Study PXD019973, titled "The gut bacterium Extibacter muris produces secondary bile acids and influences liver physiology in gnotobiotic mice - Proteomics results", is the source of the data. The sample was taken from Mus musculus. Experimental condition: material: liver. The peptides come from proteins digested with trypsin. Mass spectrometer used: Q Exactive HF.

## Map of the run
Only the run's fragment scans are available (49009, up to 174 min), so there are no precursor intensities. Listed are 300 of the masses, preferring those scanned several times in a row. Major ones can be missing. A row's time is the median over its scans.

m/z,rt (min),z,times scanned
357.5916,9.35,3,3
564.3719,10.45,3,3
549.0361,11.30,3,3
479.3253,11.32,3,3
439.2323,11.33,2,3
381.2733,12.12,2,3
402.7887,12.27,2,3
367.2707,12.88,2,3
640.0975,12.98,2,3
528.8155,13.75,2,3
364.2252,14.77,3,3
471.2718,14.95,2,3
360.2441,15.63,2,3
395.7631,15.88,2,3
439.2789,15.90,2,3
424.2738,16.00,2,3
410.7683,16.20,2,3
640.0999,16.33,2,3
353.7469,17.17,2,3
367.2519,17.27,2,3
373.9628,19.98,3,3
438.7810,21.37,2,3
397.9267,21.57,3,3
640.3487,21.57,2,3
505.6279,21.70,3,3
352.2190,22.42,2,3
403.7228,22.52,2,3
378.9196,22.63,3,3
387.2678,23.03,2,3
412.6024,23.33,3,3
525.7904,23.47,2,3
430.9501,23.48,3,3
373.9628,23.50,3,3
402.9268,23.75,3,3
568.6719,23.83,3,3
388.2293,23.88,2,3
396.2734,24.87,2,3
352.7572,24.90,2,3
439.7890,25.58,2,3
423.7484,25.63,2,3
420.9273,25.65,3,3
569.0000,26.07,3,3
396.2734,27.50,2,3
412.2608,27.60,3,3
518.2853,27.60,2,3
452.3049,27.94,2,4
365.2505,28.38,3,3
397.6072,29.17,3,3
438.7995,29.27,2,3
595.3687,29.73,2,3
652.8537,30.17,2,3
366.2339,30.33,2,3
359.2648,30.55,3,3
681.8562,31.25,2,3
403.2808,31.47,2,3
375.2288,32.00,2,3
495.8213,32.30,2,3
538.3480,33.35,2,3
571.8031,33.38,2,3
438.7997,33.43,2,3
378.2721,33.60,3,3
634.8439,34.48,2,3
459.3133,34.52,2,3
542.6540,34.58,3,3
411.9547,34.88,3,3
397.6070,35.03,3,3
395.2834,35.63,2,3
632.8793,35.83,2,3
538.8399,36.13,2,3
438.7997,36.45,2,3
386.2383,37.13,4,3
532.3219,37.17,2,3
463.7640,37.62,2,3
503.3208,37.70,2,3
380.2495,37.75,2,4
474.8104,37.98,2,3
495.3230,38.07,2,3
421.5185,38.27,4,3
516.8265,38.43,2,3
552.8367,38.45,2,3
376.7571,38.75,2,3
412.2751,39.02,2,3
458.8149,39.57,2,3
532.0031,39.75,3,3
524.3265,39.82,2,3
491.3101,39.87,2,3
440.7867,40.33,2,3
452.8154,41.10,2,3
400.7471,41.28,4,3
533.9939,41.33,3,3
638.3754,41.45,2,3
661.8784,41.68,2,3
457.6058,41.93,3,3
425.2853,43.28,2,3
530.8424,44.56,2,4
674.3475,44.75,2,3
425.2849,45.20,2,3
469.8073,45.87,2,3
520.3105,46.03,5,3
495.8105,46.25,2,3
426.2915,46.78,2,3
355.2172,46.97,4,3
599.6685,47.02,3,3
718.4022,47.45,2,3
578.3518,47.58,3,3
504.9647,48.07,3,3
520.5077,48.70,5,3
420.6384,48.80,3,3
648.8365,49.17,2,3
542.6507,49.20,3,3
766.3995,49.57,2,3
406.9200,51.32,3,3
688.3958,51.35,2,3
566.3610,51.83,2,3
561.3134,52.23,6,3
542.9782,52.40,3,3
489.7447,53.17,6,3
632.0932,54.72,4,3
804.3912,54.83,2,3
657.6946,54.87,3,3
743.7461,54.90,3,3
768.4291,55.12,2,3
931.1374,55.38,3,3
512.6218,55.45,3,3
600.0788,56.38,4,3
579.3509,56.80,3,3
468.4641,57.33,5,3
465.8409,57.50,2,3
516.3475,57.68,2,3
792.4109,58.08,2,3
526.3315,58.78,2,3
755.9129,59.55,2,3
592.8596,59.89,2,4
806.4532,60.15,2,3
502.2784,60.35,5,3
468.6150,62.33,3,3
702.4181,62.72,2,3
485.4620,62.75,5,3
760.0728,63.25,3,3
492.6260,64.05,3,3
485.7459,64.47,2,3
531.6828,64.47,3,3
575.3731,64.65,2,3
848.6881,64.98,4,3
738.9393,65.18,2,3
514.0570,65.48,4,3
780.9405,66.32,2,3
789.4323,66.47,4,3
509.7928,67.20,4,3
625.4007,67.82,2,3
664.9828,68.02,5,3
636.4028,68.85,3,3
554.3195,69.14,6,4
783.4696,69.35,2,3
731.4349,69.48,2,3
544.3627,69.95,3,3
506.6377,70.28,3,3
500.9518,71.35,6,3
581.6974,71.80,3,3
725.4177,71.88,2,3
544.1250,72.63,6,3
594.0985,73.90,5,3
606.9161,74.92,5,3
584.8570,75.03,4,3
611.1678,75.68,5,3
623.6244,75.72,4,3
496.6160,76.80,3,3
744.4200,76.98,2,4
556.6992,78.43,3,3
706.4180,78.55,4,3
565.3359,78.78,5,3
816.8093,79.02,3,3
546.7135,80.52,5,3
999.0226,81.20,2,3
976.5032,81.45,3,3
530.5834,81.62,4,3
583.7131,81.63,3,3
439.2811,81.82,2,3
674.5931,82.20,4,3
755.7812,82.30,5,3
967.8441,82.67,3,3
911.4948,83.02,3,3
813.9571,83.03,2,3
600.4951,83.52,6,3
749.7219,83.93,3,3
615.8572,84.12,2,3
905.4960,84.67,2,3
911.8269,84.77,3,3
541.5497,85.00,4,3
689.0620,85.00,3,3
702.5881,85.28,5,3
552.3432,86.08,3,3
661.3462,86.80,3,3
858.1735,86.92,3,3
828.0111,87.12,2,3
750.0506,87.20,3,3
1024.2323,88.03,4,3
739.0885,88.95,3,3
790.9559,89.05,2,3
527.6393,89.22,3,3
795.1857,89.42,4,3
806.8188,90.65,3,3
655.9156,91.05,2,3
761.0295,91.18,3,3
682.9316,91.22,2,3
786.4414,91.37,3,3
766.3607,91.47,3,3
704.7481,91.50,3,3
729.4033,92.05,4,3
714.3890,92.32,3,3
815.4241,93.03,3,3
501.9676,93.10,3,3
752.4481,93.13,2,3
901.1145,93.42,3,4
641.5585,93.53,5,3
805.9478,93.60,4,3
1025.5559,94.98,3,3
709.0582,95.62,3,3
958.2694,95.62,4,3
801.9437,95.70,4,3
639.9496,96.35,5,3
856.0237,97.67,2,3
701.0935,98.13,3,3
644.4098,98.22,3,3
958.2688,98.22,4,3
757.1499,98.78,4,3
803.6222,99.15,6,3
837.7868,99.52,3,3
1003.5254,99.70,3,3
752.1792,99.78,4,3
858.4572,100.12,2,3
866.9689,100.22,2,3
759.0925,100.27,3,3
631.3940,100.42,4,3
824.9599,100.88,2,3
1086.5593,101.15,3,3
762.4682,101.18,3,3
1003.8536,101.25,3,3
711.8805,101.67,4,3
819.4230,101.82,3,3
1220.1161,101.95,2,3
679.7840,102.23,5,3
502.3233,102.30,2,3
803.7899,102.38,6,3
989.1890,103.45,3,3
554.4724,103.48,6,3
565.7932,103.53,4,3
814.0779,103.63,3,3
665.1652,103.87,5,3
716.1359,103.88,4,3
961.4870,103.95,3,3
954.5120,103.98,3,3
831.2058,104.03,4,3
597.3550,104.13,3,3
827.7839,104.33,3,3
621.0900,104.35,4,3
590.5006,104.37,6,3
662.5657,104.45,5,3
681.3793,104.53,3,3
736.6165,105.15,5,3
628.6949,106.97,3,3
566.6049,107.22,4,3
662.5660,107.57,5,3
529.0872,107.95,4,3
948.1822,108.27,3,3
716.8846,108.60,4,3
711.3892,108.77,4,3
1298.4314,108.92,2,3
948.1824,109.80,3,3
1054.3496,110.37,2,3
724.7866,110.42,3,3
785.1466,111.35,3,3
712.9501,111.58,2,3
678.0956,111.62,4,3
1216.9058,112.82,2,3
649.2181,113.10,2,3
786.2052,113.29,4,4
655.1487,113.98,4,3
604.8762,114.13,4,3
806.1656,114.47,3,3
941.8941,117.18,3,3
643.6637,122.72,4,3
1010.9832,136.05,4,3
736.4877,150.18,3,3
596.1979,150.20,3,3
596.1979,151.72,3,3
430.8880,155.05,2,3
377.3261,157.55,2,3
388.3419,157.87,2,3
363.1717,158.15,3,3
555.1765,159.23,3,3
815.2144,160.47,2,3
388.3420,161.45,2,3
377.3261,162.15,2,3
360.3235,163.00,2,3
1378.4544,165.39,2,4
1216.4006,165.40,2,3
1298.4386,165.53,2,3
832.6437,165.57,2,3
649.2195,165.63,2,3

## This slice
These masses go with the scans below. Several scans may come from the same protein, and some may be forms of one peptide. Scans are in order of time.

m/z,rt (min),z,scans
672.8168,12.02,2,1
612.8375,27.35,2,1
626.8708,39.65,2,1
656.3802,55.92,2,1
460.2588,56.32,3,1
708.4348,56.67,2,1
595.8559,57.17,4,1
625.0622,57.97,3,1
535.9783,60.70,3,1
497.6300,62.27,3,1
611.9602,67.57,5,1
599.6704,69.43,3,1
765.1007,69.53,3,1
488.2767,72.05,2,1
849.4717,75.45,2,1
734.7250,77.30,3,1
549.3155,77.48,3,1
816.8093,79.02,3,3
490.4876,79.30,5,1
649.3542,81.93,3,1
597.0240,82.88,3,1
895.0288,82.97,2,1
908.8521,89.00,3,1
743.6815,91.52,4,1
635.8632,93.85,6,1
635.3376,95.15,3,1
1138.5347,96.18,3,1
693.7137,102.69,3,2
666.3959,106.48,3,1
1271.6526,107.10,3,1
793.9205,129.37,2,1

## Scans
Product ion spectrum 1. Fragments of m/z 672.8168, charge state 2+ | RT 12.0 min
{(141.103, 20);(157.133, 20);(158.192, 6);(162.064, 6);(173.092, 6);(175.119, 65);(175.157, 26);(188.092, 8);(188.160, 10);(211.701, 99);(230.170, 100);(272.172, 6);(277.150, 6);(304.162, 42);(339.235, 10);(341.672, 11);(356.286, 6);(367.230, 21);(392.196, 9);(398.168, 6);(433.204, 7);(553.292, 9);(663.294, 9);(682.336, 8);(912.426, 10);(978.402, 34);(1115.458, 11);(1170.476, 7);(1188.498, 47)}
Call: [TMT6plex]-HGEETEEER
P(correct): 0.99
Fragment ions: {"175.119": "y1", "230.170": "whole tag", "304.162": "y2", "339.235": "a1", "341.672": "b4²⁺", "367.230": "b1", "392.196": "b5²⁺", "433.204": "y3", "553.292": "b3", "663.294": "y5", "682.336": "b4", "912.426": "b6", "978.402": "y8"}

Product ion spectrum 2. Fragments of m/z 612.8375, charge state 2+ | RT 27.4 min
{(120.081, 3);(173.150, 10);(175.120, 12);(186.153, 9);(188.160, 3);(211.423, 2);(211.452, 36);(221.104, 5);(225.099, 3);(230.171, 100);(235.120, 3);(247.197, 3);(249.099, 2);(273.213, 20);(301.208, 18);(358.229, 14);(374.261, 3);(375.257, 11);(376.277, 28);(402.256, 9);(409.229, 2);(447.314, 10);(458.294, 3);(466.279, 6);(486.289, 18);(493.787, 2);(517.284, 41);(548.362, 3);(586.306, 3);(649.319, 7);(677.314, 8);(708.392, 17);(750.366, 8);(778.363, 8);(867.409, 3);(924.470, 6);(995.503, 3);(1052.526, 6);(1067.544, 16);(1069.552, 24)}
Call: [TMT6plex]-ATDC[Carbamidomethyl]TAK[TMT6plex]
P(correct): 0.99
Fragment ions: {"230.171": "whole tag", "273.213": "a1", "301.208": "b1", "374.261": "a2", "376.277": "y1", "402.256": "b2", "447.314": "y2", "517.284": "b3", "548.362": "y3", "649.319": "a4", "677.314": "b4", "708.392": "y4", "750.366": "a5", "778.363": "b5", "924.470": "y6"}

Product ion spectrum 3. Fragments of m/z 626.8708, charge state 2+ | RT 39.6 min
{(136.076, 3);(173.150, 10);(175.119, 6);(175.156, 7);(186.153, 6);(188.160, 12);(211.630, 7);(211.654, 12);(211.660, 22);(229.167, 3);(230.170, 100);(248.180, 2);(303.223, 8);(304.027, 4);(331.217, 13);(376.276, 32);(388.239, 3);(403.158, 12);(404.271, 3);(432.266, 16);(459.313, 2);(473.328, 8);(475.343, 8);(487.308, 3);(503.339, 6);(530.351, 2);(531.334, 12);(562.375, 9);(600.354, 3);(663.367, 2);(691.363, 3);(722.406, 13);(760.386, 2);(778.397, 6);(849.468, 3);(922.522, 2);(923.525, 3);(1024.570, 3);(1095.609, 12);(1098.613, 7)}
Call: [TMT6plex]-TTVC[Carbamidomethyl]SVK[TMT6plex]
P(correct): 0.99
Fragment ions: {"230.170": "whole tag", "303.223": "a1", "331.217": "b1", "376.276": "y1", "404.271": "a2", "432.266": "b2", "475.343": "y2", "503.339": "a3", "531.334": "b3", "562.375": "y3", "663.367": "a4", "691.363": "b4", "722.406": "y4", "760.386": "b5-H2O", "778.397": "b5", "922.522": "y6"}

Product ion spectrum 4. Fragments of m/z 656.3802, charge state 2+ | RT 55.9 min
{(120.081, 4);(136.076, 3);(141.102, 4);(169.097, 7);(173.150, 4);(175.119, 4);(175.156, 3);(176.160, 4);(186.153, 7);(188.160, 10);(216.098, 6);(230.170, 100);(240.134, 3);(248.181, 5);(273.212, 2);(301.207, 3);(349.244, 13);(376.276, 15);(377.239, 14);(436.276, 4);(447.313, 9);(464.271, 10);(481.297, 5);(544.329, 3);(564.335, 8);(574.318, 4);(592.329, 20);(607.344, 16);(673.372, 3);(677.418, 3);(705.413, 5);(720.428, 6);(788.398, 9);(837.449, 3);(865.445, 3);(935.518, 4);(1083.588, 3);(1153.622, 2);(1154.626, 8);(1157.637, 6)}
Call: [TMT6plex]-FSQIC[Carbamidomethyl]AK[TMT6plex]
P(correct): 0.99
Fragment ions: {"120.081": "immonium F", "230.170": "whole tag", "349.244": "a1", "376.276": "y1", "377.239": "b1", "436.276": "a2", "447.313": "y2", "464.271": "b2", "564.335": "a3", "574.318": "b3-H2O", "592.329": "b3", "607.344": "y3", "677.418": "a4", "705.413": "b4", "720.428": "y4", "837.449": "a5", "865.445": "b5", "935.518": "y6"}

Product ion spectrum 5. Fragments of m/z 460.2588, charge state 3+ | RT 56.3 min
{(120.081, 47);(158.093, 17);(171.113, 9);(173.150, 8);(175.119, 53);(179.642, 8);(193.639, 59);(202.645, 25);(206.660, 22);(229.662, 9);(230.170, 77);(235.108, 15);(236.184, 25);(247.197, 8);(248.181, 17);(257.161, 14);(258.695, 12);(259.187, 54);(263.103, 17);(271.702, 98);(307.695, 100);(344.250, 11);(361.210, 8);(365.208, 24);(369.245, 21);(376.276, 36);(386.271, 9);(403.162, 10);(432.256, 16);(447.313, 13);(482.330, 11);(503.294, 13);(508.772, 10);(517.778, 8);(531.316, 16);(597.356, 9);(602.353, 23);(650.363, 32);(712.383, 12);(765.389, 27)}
Call: [TMT6plex]-RLN[Deamidated]DFASAVR
P(correct): 0.98
Fragment ions: {"120.081": "immonium F", "158.093": "y1-NH3", "171.113": "int AV", "175.119": "y1", "193.639": "b1²⁺", "230.170": "whole tag", "235.108": "int DF-CO", "257.161": "y2-NH3", "263.103": "int DF", "307.695": "b3²⁺", "365.208": "b4²⁺", "386.271": "b1", "432.256": "y4", "482.330": "b2-NH3", "503.294": "y5", "508.772": "b7-H2O²⁺", "517.778": "b7²⁺", "597.356": "b3-NH3", "650.363": "y6", "712.383": "b4-NH3", "765.389": "y7"}

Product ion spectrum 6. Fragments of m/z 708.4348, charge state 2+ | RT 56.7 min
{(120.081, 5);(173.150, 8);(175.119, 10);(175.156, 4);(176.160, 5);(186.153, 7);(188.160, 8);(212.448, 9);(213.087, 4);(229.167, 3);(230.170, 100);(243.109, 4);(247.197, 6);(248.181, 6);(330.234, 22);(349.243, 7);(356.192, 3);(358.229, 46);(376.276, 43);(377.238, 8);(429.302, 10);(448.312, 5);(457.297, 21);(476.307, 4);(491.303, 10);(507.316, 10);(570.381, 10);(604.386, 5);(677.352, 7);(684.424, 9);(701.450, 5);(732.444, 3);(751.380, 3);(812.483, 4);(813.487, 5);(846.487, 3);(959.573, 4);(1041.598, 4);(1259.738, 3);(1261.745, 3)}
Call: [TMT6plex]-QVLNQIDK[TMT6plex]
P(correct): 0.99
Fragment ions: {"230.170": "whole tag", "243.109": "int NQ", "330.234": "a1", "356.192": "int LNQ", "358.229": "b1", "376.276": "y1", "429.302": "a2", "457.297": "b2", "491.303": "y2", "570.381": "b3", "604.386": "y3", "684.424": "b4", "732.444": "y4", "812.483": "b5", "846.487": "y5", "959.573": "y6"}

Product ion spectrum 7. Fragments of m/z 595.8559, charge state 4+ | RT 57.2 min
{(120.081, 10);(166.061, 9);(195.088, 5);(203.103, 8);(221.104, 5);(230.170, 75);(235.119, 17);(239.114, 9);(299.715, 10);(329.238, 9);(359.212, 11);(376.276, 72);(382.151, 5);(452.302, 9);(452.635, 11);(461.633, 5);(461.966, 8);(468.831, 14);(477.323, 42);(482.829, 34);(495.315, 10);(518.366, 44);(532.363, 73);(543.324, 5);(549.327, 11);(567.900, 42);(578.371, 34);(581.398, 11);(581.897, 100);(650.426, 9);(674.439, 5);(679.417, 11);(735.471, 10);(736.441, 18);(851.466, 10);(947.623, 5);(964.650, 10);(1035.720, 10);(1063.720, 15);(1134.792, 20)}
Call: [TMT6plex]-VLRPGLVVVHTEDGTTTK[TMT6plex]
P(correct): 0.99
Fragment ions: {"203.103": "int TT", "221.104": "int HT-H2O", "230.170": "whole tag", "239.114": "int HT", "299.715": "b3²⁺", "329.238": "b1", "376.276": "y1", "477.323": "y2", "482.829": "b7²⁺", "532.363": "b8²⁺", "578.371": "y3", "581.398": "b3-NH3", "581.897": "b9²⁺", "650.426": "b10²⁺", "679.417": "y4", "735.471": "b5-NH3", "736.441": "y5", "851.466": "y6", "947.623": "b7-NH3", "964.650": "b7", "1035.720": "a8", "1063.720": "b8"}

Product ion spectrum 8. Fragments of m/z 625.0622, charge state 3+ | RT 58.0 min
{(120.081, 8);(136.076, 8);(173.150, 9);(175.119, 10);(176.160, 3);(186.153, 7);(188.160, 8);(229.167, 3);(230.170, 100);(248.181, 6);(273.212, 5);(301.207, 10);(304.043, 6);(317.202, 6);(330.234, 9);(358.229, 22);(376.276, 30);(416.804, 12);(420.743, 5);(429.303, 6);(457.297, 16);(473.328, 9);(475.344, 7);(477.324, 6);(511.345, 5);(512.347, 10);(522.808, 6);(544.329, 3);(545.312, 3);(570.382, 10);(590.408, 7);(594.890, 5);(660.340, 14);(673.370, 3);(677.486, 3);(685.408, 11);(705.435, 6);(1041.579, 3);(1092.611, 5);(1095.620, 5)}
Compared with scan 6, the neutral mass is about 457.31 Da heavier. Recurring here: that scan's b1, b2, b3 and y1.
Call: [TMT6plex]-QVLN[Deamidated]QIDK[TMT6plex]VK[TMT6plex]
P(correct): 0.99
Fragment ions: {"230.170": "whole tag", "330.234": "a1", "358.229": "b1", "376.276": "y1", "416.804": "y3²⁺", "429.303": "a2", "457.297": "b2", "475.344": "y2", "570.382": "b3", "594.890": "y6²⁺", "685.408": "b4", "1041.579": "b7"}

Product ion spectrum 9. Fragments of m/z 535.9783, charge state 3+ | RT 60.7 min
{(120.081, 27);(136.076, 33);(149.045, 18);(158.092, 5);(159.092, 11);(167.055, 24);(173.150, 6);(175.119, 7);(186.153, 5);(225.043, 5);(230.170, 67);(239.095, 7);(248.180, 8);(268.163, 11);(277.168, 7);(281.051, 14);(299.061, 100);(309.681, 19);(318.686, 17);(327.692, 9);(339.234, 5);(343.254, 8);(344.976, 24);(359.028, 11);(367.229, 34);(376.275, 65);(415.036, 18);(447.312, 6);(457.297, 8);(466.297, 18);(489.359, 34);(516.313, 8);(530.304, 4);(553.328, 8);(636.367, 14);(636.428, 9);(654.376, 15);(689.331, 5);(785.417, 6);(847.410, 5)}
Call: [TMT6plex]-HVSTMANFLK[TMT6plex]
P(correct): 0.99
Fragment ions: {"120.081": "immonium F", "230.170": "whole tag", "268.163": "b3-H2O²⁺", "277.168": "b3²⁺", "318.686": "b4-H2O²⁺", "327.692": "b4²⁺", "339.234": "a1", "367.229": "b1", "376.275": "y1", "466.297": "b2", "489.359": "y2", "530.304": "precursor-NH3³⁺", "553.328": "b3", "636.367": "b4-H2O", "636.428": "y3", "654.376": "b4", "785.417": "b5"}

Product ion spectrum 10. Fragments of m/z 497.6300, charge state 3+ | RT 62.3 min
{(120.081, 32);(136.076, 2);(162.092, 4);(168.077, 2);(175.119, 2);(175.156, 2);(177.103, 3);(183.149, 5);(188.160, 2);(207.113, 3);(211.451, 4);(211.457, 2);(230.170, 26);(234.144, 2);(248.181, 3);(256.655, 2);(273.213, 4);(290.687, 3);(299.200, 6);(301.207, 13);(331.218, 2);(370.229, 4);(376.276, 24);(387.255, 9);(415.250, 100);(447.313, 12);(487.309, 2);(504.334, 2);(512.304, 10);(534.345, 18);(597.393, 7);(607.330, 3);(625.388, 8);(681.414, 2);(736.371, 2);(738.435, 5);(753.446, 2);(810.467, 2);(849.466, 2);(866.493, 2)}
Call: [TMT6plex]-ANPIQGFSAK[TMT6plex]
P(correct): 0.99
Fragment ions: {"120.081": "immonium F", "230.170": "whole tag", "273.213": "a1", "301.207": "b1", "376.276": "y1", "387.255": "a2", "415.250": "b2", "447.313": "y2", "512.304": "b3", "534.345": "y3", "597.393": "a4", "625.388": "b4", "681.414": "y4", "738.435": "y5", "753.446": "b5", "810.467": "b6", "849.466": "y6-NH3", "866.493": "y6"}

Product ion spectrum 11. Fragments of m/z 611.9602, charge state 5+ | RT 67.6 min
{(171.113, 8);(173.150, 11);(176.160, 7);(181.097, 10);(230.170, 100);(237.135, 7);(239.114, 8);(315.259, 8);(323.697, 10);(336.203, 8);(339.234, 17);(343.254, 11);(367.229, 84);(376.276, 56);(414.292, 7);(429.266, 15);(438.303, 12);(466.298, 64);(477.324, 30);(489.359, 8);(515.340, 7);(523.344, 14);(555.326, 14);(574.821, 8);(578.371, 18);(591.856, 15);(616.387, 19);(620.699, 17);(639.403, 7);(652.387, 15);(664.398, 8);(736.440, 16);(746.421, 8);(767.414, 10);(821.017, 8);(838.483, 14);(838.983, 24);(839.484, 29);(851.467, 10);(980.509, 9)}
Compared with scan 7, the neutral mass is about 675.37 Da heavier. Shared peaks include that scan's y1, y2, y3, y5 and y6.
Call: [TMT6plex]-HVPTLQVLRPGLVVVHTEDGTTTK[TMT6plex]
P(correct): 0.90
Fragment ions: {"171.113": "int GL", "230.170": "whole tag", "237.135": "int VH", "239.114": "int HT", "323.697": "b4-H2O²⁺", "336.203": "int VVH", "339.234": "a1", "367.229": "b1", "376.276": "y1", "438.303": "a2", "466.298": "b2", "477.324": "y2", "578.371": "y3", "664.398": "b4", "736.440": "y5", "851.467": "y6", "980.509": "y7"}

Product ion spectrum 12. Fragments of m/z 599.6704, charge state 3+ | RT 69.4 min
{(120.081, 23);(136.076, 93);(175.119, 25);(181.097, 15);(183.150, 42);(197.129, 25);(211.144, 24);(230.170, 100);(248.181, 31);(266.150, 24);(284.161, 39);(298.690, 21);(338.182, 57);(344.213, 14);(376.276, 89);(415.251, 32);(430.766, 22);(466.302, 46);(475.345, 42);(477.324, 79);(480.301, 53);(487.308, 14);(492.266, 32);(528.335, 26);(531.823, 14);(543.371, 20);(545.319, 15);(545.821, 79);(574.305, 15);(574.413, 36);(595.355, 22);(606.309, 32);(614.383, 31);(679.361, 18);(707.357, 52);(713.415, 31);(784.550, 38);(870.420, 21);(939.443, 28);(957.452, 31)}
Call: [TMT6plex]-FDNTYSLLHTK[TMT6plex]
P(correct): 0.99
Fragment ions: {"120.081": "immonium F", "136.076": "immonium Y", "230.170": "whole tag", "298.690": "y3-H2O²⁺", "376.276": "y1", "477.324": "y2", "492.266": "b2", "606.309": "b3", "614.383": "y3", "679.361": "a4", "707.357": "b4", "870.420": "b5", "939.443": "b6-H2O", "957.452": "b6"}

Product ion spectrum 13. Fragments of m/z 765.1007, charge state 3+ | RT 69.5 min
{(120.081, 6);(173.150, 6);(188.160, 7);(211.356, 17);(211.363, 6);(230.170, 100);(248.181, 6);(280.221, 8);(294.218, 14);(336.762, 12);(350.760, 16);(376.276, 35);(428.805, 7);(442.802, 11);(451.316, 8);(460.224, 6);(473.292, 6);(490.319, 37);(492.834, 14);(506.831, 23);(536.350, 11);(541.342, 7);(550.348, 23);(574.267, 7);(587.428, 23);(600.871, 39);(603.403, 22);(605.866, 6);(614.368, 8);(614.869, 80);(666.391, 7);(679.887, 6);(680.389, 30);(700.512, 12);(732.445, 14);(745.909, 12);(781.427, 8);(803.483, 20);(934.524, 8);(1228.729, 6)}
Call: [TMT6plex]-K[TMT6plex]LPSQSEMMAEINK[TMT6plex]
P(correct): 0.99
Fragment ions: {"230.170": "whole tag", "294.218": "b1²⁺", "350.760": "b2²⁺", "376.276": "y1", "442.802": "b4²⁺", "473.292": "y2-NH3", "490.319": "y2", "506.831": "b5²⁺", "541.342": "b6-H2O²⁺", "550.348": "b6²⁺", "587.428": "b1", "603.403": "y3", "605.866": "b7-H2O²⁺", "614.869": "b7²⁺", "680.389": "b8²⁺", "700.512": "b2", "732.445": "y4", "745.909": "b9²⁺", "781.427": "b10²⁺", "803.483": "y5", "934.524": "y6", "1228.729": "b7"}

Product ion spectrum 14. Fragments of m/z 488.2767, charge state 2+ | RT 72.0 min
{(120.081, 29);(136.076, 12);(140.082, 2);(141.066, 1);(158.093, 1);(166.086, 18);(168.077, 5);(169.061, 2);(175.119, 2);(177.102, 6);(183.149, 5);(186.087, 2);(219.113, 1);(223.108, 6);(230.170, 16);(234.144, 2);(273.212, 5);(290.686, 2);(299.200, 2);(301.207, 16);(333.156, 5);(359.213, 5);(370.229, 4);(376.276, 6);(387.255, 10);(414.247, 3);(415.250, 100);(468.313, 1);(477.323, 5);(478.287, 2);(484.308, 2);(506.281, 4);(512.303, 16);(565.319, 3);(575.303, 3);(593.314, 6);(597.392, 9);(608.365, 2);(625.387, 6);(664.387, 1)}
Against scan 10, the neutral mass is about 515.33 Da lighter. Shared peaks include that scan's b1, b2, b3 and b4. Moved by the same mass: that scan's y4 to 166.086 (y1 here), y5 to 223.108 (y2 here).
Call: [TMT6plex]-ANPIQGF
P(correct): 0.98
Fragment ions: {"120.081": "immonium F", "158.093": "int QG-CO", "166.086": "y1", "186.087": "int QG", "223.108": "y2", "230.170": "whole tag", "273.212": "a1", "301.207": "b1", "333.156": "y3-H2O", "387.255": "a2", "415.250": "b2", "484.308": "a3", "512.303": "b3", "597.392": "a4", "608.365": "b4-NH3", "625.387": "b4"}

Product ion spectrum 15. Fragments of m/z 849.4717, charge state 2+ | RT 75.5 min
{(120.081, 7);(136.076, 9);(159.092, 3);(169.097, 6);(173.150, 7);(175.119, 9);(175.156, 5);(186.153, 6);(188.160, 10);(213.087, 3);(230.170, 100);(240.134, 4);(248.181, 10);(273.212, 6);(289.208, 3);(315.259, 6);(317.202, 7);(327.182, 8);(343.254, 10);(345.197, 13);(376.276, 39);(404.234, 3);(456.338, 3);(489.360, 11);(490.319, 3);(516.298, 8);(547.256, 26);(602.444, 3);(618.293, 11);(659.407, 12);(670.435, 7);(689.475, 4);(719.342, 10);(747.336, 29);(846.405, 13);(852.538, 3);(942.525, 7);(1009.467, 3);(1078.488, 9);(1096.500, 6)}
Call: [TMT6plex]-DSDAEVYSIIK[TMT6plex]
P(correct): 0.99
Fragment ions: {"136.076": "immonium Y", "230.170": "whole tag", "317.202": "a1", "345.197": "b1", "376.276": "y1", "404.234": "a2", "489.360": "y2", "547.256": "b3", "602.444": "y3", "618.293": "b4", "689.475": "y4", "719.342": "a5", "747.336": "b5", "846.405": "b6", "852.538": "y5", "1009.467": "b7", "1078.488": "b8-H2O", "1096.500": "b8"}

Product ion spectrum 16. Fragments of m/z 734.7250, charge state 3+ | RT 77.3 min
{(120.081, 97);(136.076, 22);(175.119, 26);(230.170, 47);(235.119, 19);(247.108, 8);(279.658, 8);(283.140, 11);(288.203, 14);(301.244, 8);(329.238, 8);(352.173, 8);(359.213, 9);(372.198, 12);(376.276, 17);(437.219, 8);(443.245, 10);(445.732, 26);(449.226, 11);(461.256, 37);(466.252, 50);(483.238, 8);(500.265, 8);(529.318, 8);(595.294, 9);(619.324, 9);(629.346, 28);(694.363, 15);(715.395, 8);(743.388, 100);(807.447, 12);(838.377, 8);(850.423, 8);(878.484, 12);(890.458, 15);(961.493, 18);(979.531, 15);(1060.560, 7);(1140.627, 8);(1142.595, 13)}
Call: [TMT6plex]-SGSPANFAVYTALVEPHGR
P(correct): 0.99
Fragment ions: {"120.081": "immonium F", "136.076": "immonium Y", "175.119": "y1", "230.170": "whole tag", "235.119": "int PH", "283.140": "int PAN", "352.173": "y3-NH3", "443.245": "b3-H2O", "449.226": "y4-NH3", "461.256": "b3", "466.252": "y4", "595.294": "y5", "629.346": "b5", "694.363": "y6", "715.395": "a6", "743.388": "b6", "807.447": "y7", "878.484": "y8", "890.458": "b7", "961.493": "b8", "979.531": "y9", "1060.560": "b9", "1142.595": "y10"}

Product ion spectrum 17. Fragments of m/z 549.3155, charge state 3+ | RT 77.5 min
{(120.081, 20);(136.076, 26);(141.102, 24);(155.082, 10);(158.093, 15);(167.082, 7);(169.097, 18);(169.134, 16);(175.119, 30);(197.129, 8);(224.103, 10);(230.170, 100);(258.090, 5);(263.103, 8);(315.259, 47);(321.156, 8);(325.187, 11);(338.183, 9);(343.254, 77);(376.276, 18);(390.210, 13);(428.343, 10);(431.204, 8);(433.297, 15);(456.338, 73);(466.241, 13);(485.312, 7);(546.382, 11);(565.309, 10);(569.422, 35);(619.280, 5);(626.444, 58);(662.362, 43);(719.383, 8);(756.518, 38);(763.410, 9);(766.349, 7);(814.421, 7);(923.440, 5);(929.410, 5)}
Call: [TMT6plex]-LLLGPC[Carbamidomethyl]TPVQYR
P(correct): 0.99
Fragment ions: {"136.076": "immonium Y", "155.082": "int GP", "158.093": "y1-NH3", "169.134": "int PV-CO", "175.119": "y1", "197.129": "int PV", "230.170": "whole tag", "258.090": "int PC[Carbamidomethyl]", "315.259": "a1", "321.156": "y2-NH3", "325.187": "int PVQ", "338.183": "y2", "343.254": "b1", "428.343": "a2", "456.338": "b2", "466.241": "y3", "565.309": "y4", "569.422": "b3", "626.444": "b4", "662.362": "y5", "763.410": "y6", "923.440": "y7"}

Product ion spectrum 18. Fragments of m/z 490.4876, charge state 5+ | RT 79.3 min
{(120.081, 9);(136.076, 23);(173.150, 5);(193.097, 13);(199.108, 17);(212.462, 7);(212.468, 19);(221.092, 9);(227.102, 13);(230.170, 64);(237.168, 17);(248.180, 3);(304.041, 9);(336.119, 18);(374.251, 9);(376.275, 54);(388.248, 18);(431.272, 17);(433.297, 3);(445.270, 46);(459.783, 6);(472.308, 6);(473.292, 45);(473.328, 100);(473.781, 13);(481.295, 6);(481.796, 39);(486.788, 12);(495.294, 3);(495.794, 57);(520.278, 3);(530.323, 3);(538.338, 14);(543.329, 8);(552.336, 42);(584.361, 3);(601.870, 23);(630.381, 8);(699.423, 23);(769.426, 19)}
Call: [TMT6plex]-K[TMT6plex]GMNTLVGYDLVPEPK[TMT6plex]
P(correct): 0.99
Fragment ions: {"136.076": "immonium Y", "193.097": "int GY-CO", "199.108": "int PE-CO", "221.092": "int GY", "227.102": "int PE", "230.170": "whole tag", "237.168": "y2²⁺", "336.119": "int GYD", "376.275": "y1", "388.248": "b3²⁺", "445.270": "b4²⁺", "473.328": "y2", "486.788": "b5-H2O²⁺", "495.794": "b5²⁺", "543.329": "b6-H2O²⁺", "552.336": "b6²⁺", "584.361": "y3-H2O", "601.870": "b7²⁺", "630.381": "b8²⁺", "699.423": "y4", "769.426": "b10²⁺"}

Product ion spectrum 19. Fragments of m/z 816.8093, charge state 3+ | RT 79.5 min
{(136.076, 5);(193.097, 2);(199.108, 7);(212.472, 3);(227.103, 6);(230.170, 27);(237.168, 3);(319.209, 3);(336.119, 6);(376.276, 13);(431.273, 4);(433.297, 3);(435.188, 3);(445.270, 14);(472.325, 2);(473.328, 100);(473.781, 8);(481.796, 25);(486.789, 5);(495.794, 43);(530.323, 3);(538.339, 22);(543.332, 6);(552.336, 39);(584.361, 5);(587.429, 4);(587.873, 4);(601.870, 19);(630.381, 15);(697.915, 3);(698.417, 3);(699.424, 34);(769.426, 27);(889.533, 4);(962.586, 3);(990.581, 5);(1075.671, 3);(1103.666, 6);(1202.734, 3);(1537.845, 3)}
The same neutral mass as scan 18, at another charge and at about the same time. Recurring here: that scan's b6²⁺, b7²⁺, b8²⁺, b10²⁺, y1, y2, y2²⁺ and y4.
Call: [TMT6plex]-K[TMT6plex]GMNTLVGYDLVPEPK[TMT6plex]
P(correct): 0.99
Fragment ions: {"136.076": "immonium Y", "199.108": "int PE-CO", "227.103": "int PE", "230.170": "whole tag", "237.168": "y2²⁺", "336.119": "int GYD", "376.276": "y1", "435.188": "int VGYD", "445.270": "b4²⁺", "473.328": "y2", "486.789": "b5-H2O²⁺", "495.794": "b5²⁺", "543.332": "b6-H2O²⁺", "552.336": "b6²⁺", "584.361": "y3-H2O", "587.429": "b1", "601.870": "b7²⁺", "630.381": "b8²⁺", "699.424": "y4", "769.426": "b10²⁺", "889.533": "b4", "962.586": "a5", "990.581": "b5", "1075.671": "a6", "1103.666": "b6", "1202.734": "b7", "1537.845": "b10"}

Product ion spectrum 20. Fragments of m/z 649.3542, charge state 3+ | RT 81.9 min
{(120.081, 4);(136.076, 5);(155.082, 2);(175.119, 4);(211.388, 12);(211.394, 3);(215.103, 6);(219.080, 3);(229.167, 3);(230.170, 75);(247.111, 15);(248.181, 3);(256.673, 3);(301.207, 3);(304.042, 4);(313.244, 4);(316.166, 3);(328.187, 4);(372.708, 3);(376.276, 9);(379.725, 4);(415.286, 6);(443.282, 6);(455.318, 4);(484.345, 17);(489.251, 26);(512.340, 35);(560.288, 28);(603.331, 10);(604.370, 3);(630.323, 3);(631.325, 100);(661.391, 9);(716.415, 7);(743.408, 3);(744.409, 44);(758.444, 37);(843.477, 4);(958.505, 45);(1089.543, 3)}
Call: [TMT6plex]-SGDAAIVDMVPGK[TMT6plex]PM
P(correct): 0.99
Fragment ions: {"155.082": "int PG", "215.103": "int VD", "230.170": "whole tag", "247.111": "y2", "328.187": "int IVD", "379.725": "y5²⁺", "415.286": "int GK[TMT6plex]", "455.318": "int K[TMT6plex]P", "489.251": "b3", "512.340": "int PGK[TMT6plex]", "560.288": "b4", "603.331": "a5", "604.370": "y3", "631.325": "b5", "661.391": "y4", "716.415": "a6", "744.409": "b6", "758.444": "y5", "843.477": "b7", "958.505": "b8", "1089.543": "b9"}

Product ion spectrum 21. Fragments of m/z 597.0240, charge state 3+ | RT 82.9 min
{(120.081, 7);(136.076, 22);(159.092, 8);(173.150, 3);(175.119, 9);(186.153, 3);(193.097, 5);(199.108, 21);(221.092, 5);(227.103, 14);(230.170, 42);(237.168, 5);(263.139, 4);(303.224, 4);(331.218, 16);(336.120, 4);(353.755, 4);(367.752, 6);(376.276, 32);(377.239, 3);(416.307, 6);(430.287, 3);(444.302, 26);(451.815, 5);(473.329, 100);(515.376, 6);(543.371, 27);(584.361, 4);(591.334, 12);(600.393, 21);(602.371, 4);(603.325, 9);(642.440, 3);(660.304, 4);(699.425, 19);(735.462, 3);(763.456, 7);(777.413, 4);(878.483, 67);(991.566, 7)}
Against scan 18, this peptide measures about 659.35 Da lighter. The peaks in common include that scan's y1, y2, y2²⁺ and y4.
Call: [TMT6plex]-TLVGYDLVPEPK[TMT6plex]
P(correct): 0.99
Fragment ions: {"136.076": "immonium Y", "193.097": "int GY-CO", "199.108": "int PE-CO", "221.092": "int GY", "227.103": "int PE", "230.170": "whole tag", "237.168": "y2²⁺", "303.224": "a1", "331.218": "b1", "336.120": "int GYD", "376.276": "y1", "416.307": "a2", "444.302": "b2", "473.329": "y2", "515.376": "a3", "543.371": "b3", "584.361": "y3-H2O", "600.393": "b4", "602.371": "y3", "699.425": "y4", "735.462": "a5", "763.456": "b5", "878.483": "b6", "991.566": "b7"}

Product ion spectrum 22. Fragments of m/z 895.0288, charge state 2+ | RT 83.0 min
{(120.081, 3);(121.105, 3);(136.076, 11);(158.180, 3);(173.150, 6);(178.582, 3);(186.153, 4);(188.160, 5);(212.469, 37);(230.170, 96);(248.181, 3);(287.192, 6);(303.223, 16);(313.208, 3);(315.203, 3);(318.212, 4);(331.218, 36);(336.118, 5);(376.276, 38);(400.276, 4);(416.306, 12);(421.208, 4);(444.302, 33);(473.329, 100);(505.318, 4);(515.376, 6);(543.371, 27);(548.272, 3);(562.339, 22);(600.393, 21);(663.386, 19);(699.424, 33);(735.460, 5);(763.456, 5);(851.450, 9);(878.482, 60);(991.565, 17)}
Same neutral mass as scan 21, in a different charge state and at about the same time. Shared peaks include scan 21's b3, b4, b5, b6, b7, y1, y2 and y4.
Call: [TMT6plex]-TLVGYDLVPEPK[TMT6plex]
P(correct): 0.99
Fragment ions: {"136.076": "immonium Y", "230.170": "whole tag", "303.223": "a1", "331.218": "b1", "336.118": "int GYD", "376.276": "y1", "416.306": "a2", "444.302": "b2", "473.329": "y2", "515.376": "a3", "543.371": "b3", "600.393": "b4", "699.424": "y4", "735.460": "a5", "763.456": "b5", "878.482": "b6", "991.565": "b7"}

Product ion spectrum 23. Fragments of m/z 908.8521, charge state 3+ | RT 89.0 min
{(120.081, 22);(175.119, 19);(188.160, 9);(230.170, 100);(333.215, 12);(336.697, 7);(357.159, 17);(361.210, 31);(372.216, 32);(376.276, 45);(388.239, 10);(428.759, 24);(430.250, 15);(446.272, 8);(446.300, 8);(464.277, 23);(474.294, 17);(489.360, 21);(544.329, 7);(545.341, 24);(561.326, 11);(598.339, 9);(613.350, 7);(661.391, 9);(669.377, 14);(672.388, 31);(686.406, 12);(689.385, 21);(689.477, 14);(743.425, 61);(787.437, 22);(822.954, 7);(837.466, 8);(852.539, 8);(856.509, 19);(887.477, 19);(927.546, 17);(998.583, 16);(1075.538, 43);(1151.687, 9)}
Compared with scan 15, this peptide measures about 1026.61 Da heavier. Recurring here: that scan's y1, y2, y4 and y5.
Call: [TMT6plex]-MLSQPLK[TMT6plex]DSDAEVYSIIK[TMT6plex]
P(correct): 0.99
Fragment ions: {"230.170": "whole tag", "333.215": "a1", "361.210": "b1", "376.276": "y1", "446.300": "a2", "474.294": "b2", "489.360": "y2", "561.326": "b3", "661.391": "a4", "686.406": "b8²⁺", "689.385": "b4", "689.477": "y4", "787.437": "b10²⁺", "822.954": "b11²⁺", "852.539": "y5", "887.477": "b12²⁺", "1151.687": "y8"}

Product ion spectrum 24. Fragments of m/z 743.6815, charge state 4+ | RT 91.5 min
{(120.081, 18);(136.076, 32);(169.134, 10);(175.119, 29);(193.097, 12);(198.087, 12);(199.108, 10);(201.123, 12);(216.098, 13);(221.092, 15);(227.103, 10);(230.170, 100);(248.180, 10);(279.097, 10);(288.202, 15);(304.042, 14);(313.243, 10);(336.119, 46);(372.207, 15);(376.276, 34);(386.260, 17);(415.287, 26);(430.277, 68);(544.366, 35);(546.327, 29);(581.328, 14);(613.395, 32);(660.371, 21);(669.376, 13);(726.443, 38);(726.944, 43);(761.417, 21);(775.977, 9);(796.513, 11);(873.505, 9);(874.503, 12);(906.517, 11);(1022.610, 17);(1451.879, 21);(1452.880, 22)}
Call: K[TMT6plex]GMNTLVGYDLVPEPK[TMT6plex]IIDAALR
P(correct): 0.95
Fragment ions: {"136.076": "immonium Y", "175.119": "y1", "193.097": "int GY-CO", "198.087": "int NT-H2O", "199.108": "int PE-CO", "216.098": "int NT", "221.092": "int GY", "227.103": "int PE", "230.170": "whole tag", "279.097": "int YD", "288.202": "y2", "336.119": "int GYD", "372.207": "b5-H2O²⁺", "415.287": "b2", "430.277": "y4", "546.327": "b3", "613.395": "y9²⁺", "660.371": "b4", "726.443": "y11²⁺", "726.944": "y11²⁺+i", "761.417": "b5", "775.977": "y12²⁺", "796.513": "int PK[TMT6plex]IID", "874.503": "b6", "1451.879": "y11", "1452.880": "y11+i"}

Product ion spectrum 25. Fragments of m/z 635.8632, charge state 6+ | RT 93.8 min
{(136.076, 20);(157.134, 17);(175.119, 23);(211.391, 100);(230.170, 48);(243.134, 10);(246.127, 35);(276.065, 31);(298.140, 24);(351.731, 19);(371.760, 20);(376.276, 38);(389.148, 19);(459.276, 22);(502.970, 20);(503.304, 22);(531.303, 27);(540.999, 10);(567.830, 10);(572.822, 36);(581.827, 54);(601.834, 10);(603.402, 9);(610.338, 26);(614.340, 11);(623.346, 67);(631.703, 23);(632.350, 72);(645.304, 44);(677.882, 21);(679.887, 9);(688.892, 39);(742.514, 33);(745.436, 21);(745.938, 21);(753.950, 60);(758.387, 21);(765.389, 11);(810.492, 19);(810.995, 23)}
Call: [TMT6plex]-K[TMT6plex]DGSASGTTLLEALDC[Carbamidomethyl]ILPPTRPTDK[TMT6plex]PLR
P(correct): 0.90
Fragment ions: {"175.119": "y1", "230.170": "whole tag", "243.134": "int LE", "276.065": "int DC[Carbamidomethyl]", "351.731": "b2²⁺", "371.760": "y4²⁺", "389.148": "int LDC[Carbamidomethyl]", "459.276": "b5²⁺", "502.970": "y11³⁺", "503.304": "y11³⁺+i", "531.303": "b7²⁺", "572.822": "b8-H2O²⁺", "581.827": "b8²⁺", "623.346": "b9-H2O²⁺", "631.703": "y14³⁺", "632.350": "b9²⁺", "679.887": "b10-H2O²⁺", "688.892": "b10²⁺", "742.514": "y4", "745.436": "b11²⁺", "745.938": "b11²⁺+i", "753.950": "y11²⁺", "810.492": "y12²⁺", "810.995": "y12²⁺+i"}

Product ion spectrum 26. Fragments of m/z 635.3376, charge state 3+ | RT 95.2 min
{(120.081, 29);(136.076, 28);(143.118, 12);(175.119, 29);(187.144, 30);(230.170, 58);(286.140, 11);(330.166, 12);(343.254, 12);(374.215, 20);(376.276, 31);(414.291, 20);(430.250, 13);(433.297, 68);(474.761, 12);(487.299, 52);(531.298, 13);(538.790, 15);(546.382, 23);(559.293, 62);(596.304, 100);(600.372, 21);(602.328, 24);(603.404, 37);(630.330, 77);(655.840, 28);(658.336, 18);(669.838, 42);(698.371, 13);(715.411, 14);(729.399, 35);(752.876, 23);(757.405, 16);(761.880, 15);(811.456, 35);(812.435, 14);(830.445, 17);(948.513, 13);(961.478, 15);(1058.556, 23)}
Call: [TMT6plex]-AEEAVTLDMLDLGAAR
P(correct): 0.99
Fragment ions: {"175.119": "y1", "230.170": "whole tag", "286.140": "int DLG", "330.166": "int TLD", "374.215": "y4", "430.250": "b2", "487.299": "y5", "531.298": "a3", "559.293": "b3", "602.328": "y6", "630.330": "b4", "715.411": "y7", "729.399": "b5", "812.435": "b6-H2O", "830.445": "b6", "961.478": "y9", "1058.556": "b8"}

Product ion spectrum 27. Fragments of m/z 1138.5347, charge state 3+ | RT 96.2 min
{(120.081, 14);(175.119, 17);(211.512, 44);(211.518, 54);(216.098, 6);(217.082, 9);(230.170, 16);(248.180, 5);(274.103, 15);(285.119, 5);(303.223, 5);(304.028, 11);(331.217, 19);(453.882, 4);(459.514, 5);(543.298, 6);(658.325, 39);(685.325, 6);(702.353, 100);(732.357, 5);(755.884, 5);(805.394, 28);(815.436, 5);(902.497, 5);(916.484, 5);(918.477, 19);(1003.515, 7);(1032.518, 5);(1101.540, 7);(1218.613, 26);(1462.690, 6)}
Call: [TMT6plex]-TPDDFLNSVDEMDTGDTISQSTLPSQQSR
P(correct): 0.90
Fragment ions: {"120.081": "immonium F", "175.119": "y1", "216.098": "int SQ", "217.082": "int DT", "230.170": "whole tag", "274.103": "int DTG", "303.223": "a1", "331.217": "b1", "543.298": "b3", "658.325": "b4", "685.325": "y6-NH3", "702.353": "y6", "805.394": "b5", "815.436": "y7", "916.484": "y8", "918.477": "b6", "1003.515": "y9", "1032.518": "b7", "1101.540": "b8-H2O", "1218.613": "b9", "1462.690": "b11"}

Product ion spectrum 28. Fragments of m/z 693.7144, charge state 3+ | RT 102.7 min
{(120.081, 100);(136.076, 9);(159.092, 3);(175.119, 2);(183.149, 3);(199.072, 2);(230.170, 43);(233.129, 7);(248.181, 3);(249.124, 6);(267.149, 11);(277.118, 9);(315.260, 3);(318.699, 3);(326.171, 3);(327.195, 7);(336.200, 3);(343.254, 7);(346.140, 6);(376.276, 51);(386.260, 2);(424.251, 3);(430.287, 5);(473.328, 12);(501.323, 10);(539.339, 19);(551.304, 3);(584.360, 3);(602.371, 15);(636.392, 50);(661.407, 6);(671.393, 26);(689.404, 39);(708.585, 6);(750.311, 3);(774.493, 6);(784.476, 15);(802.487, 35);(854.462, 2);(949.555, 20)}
Call: [TMT6plex]-ISATSIFFESMPYK[TMT6plex]
P(correct): 0.99
Fragment ions: {"120.081": "immonium F", "136.076": "immonium Y", "230.170": "whole tag", "249.124": "int FE-CO", "277.118": "int FE", "315.260": "a1", "318.699": "y3²⁺", "343.254": "b1", "376.276": "y1", "430.287": "b2", "473.328": "a3", "501.323": "b3", "539.339": "y2", "584.360": "b4-H2O", "602.371": "b4", "636.392": "y3", "661.407": "a5", "671.393": "b5-H2O", "689.404": "b5", "774.493": "a6", "784.476": "b6-H2O", "802.487": "b6", "854.462": "y5", "949.555": "b7"}

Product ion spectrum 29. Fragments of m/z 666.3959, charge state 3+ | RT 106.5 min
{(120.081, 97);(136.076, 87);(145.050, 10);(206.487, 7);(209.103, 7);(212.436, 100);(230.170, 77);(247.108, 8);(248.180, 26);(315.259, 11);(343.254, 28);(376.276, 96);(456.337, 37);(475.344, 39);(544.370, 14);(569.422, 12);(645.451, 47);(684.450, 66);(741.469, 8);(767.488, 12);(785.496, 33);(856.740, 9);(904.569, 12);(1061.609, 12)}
Call: [TMT6plex]-LLLDTFEYQGLVK[TMT6plex]
P(correct): 0.99
Fragment ions: {"120.081": "immonium F", "136.076": "immonium Y", "230.170": "whole tag", "315.259": "a1", "343.254": "b1", "376.276": "y1", "456.337": "b2", "475.344": "y2", "569.422": "b3", "645.451": "y4", "684.450": "b4", "767.488": "b5-H2O", "785.496": "b5", "1061.609": "b7"}

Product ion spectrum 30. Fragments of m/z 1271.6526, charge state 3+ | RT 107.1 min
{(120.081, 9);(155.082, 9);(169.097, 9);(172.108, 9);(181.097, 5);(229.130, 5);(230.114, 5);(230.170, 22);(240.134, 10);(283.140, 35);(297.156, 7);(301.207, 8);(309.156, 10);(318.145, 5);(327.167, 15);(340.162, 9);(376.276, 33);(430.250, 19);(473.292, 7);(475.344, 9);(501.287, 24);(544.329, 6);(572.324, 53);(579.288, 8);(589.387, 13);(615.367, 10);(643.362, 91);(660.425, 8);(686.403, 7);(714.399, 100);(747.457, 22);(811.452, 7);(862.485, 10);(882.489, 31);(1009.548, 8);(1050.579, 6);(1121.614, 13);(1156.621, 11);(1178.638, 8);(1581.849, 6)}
Call: [TMT6plex]-AEAAAAPAPAAGPGQMSFTFASPTQVFFDSANVK[TMT6plex]
P(correct): 0.99
Fragment ions: {"120.081": "immonium F", "155.082": "int GP", "169.097": "int AP", "230.114": "int TQ", "230.170": "whole tag", "240.134": "int AAP", "283.140": "int PGQ", "297.156": "int PAAG", "301.207": "b1", "309.156": "int PTQ-H2O", "327.167": "int PTQ", "340.162": "int GPGQ", "376.276": "y1", "430.250": "b2", "473.292": "a3", "475.344": "y2", "501.287": "b3", "544.329": "a4", "572.324": "b4", "589.387": "y3", "615.367": "a5", "643.362": "b5", "660.425": "y4", "686.403": "a6", "714.399": "b6", "747.457": "y5", "811.452": "b7", "862.485": "y6", "882.489": "b8", "1009.548": "y7", "1050.579": "b10", "1121.614": "b11", "1156.621": "y8", "1178.638": "b12", "1581.849": "y12"}

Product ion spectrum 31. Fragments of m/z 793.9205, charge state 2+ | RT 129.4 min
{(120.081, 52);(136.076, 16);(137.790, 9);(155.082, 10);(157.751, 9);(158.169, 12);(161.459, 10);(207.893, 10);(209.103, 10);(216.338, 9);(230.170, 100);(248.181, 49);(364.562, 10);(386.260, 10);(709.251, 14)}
Call: no reliable match

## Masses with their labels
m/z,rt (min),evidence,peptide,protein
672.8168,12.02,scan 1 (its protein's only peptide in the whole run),[TMT6plex]-HGEETEEER,Chgb (rests on one peptide)
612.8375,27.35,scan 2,[TMT6plex]-ATDC[Carbamidomethyl]TAK[TMT6plex],Ahsg
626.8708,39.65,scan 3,[TMT6plex]-TTVC[Carbamidomethyl]SVK[TMT6plex],Fmo5
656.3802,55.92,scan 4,[TMT6plex]-FSQIC[Carbamidomethyl]AK[TMT6plex],Atp5f1e
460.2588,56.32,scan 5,[TMT6plex]-RLN[Deamidated]DFASAVR,Cox5a
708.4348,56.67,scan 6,[TMT6plex]-QVLNQIDK[TMT6plex],Ahsg
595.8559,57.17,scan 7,[TMT6plex]-VLRPGLVVVHTEDGTTTK[TMT6plex],Atp5f1d
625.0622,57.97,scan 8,[TMT6plex]-QVLN[Deamidated]QIDK[TMT6plex]VK[TMT6plex],Ahsg
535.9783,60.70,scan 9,[TMT6plex]-HVSTMANFLK[TMT6plex],Dbnl
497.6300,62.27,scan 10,[TMT6plex]-ANPIQGFSAK[TMT6plex],Cox4i1
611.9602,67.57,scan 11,[TMT6plex]-HVPTLQVLRPGLVVVHTEDGTTTK[TMT6plex],Atp5f1d
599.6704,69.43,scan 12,[TMT6plex]-FDNTYSLLHTK[TMT6plex],Sec14l4
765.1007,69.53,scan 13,[TMT6plex]-K[TMT6plex]LPSQSEMMAEINK[TMT6plex],Fmo5
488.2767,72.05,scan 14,[TMT6plex]-ANPIQGF,Cox4i1
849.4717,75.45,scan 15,[TMT6plex]-DSDAEVYSIIK[TMT6plex],Shmt1
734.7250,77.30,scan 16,[TMT6plex]-SGSPANFAVYTALVEPHGR,Shmt1
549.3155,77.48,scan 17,[TMT6plex]-LLLGPC[Carbamidomethyl]TPVQYR,Fmo5
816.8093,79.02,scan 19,[TMT6plex]-K[TMT6plex]GMNTLVGYDLVPEPK[TMT6plex],Cox5a
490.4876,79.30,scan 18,[TMT6plex]-K[TMT6plex]GMNTLVGYDLVPEPK[TMT6plex],Cox5a
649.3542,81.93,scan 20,[TMT6plex]-SGDAAIVDMVPGK[TMT6plex]PM,Eef1a1
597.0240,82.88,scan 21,[TMT6plex]-TLVGYDLVPEPK[TMT6plex],Cox5a
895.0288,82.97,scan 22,[TMT6plex]-TLVGYDLVPEPK[TMT6plex],Cox5a
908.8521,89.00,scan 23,[TMT6plex]-MLSQPLK[TMT6plex]DSDAEVYSIIK[TMT6plex],Shmt1
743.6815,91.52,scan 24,K[TMT6plex]GMNTLVGYDLVPEPK[TMT6plex]IIDAALR,Cox5a
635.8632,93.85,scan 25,[TMT6plex]-K[TMT6plex]DGSASGTTLLEALDC[Carbamidomethyl]ILPPTRPTDK[TMT6plex]PLR,Eef1a1
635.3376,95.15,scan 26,[TMT6plex]-AEEAVTLDMLDLGAAR,Atp5f1d
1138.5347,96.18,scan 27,[TMT6plex]-TPDDFLNSVDEMDTGDTISQSTLPSQQSR,Yap1
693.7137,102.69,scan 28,[TMT6plex]-ISATSIFFESMPYK[TMT6plex],Shmt1 (or a close relative)
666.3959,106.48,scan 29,[TMT6plex]-LLLDTFEYQGLVK[TMT6plex],Cenpv
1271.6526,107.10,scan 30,[TMT6plex]-AEAAAAPAPAAGPGQMSFTFASPTQVFFDSANVK[TMT6plex],Atp5f1d
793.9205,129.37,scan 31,unknown,-

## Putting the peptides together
- Scans 2, 6 and 8: 3 peptides of Alpha-2-HS-glycoprotein (Ahsg, P29699). These scans cover residues 58-67 and 205-211 of its 345 residues.
- Scans 3, 13 and 17: 3 peptides of Flavin-containing monooxygenase 5 (Fmo5, P97872). These scans cover residues 109-115, 398-411 and 463-474 of its 533 residues.
- Scans 5, 18, 19, 21, 22 and 24: 4 peptides of Cytochrome c oxidase subunit 5A, mitochondrial (Cox5a, P12787). These scans cover residues 68-90 and 94-103 of its 146 residues.
- Scans 7, 11, 26 and 30: 4 peptides of ATP synthase F(1) complex subunit delta, mitochondrial (Atp5f1d, Q9D3D9). These scans cover residues 23-56, 73-96 and 116-131 of its 168 residues.
- Scans 10 and 14: 2 peptides of Cytochrome c oxidase subunit 4 isoform 1, mitochondrial (Cox4i1, P19783). These scans cover residues 150-159 of its 169 residues.
- Scans 15, 16, 23 and 28: 4 peptides of Serine hydroxymethyltransferase, cytosolic (Shmt1, P50431). These scans cover residues 15-32, 113-131 and 154-167 of its 478 residues. 1 of the peptides could also come from a close relative.
- Scans 20 and 25: 2 peptides of Elongation factor 1-alpha 1 (Eef1a1, P10126). These scans cover residues 219-247 and 396-410 of its 462 residues.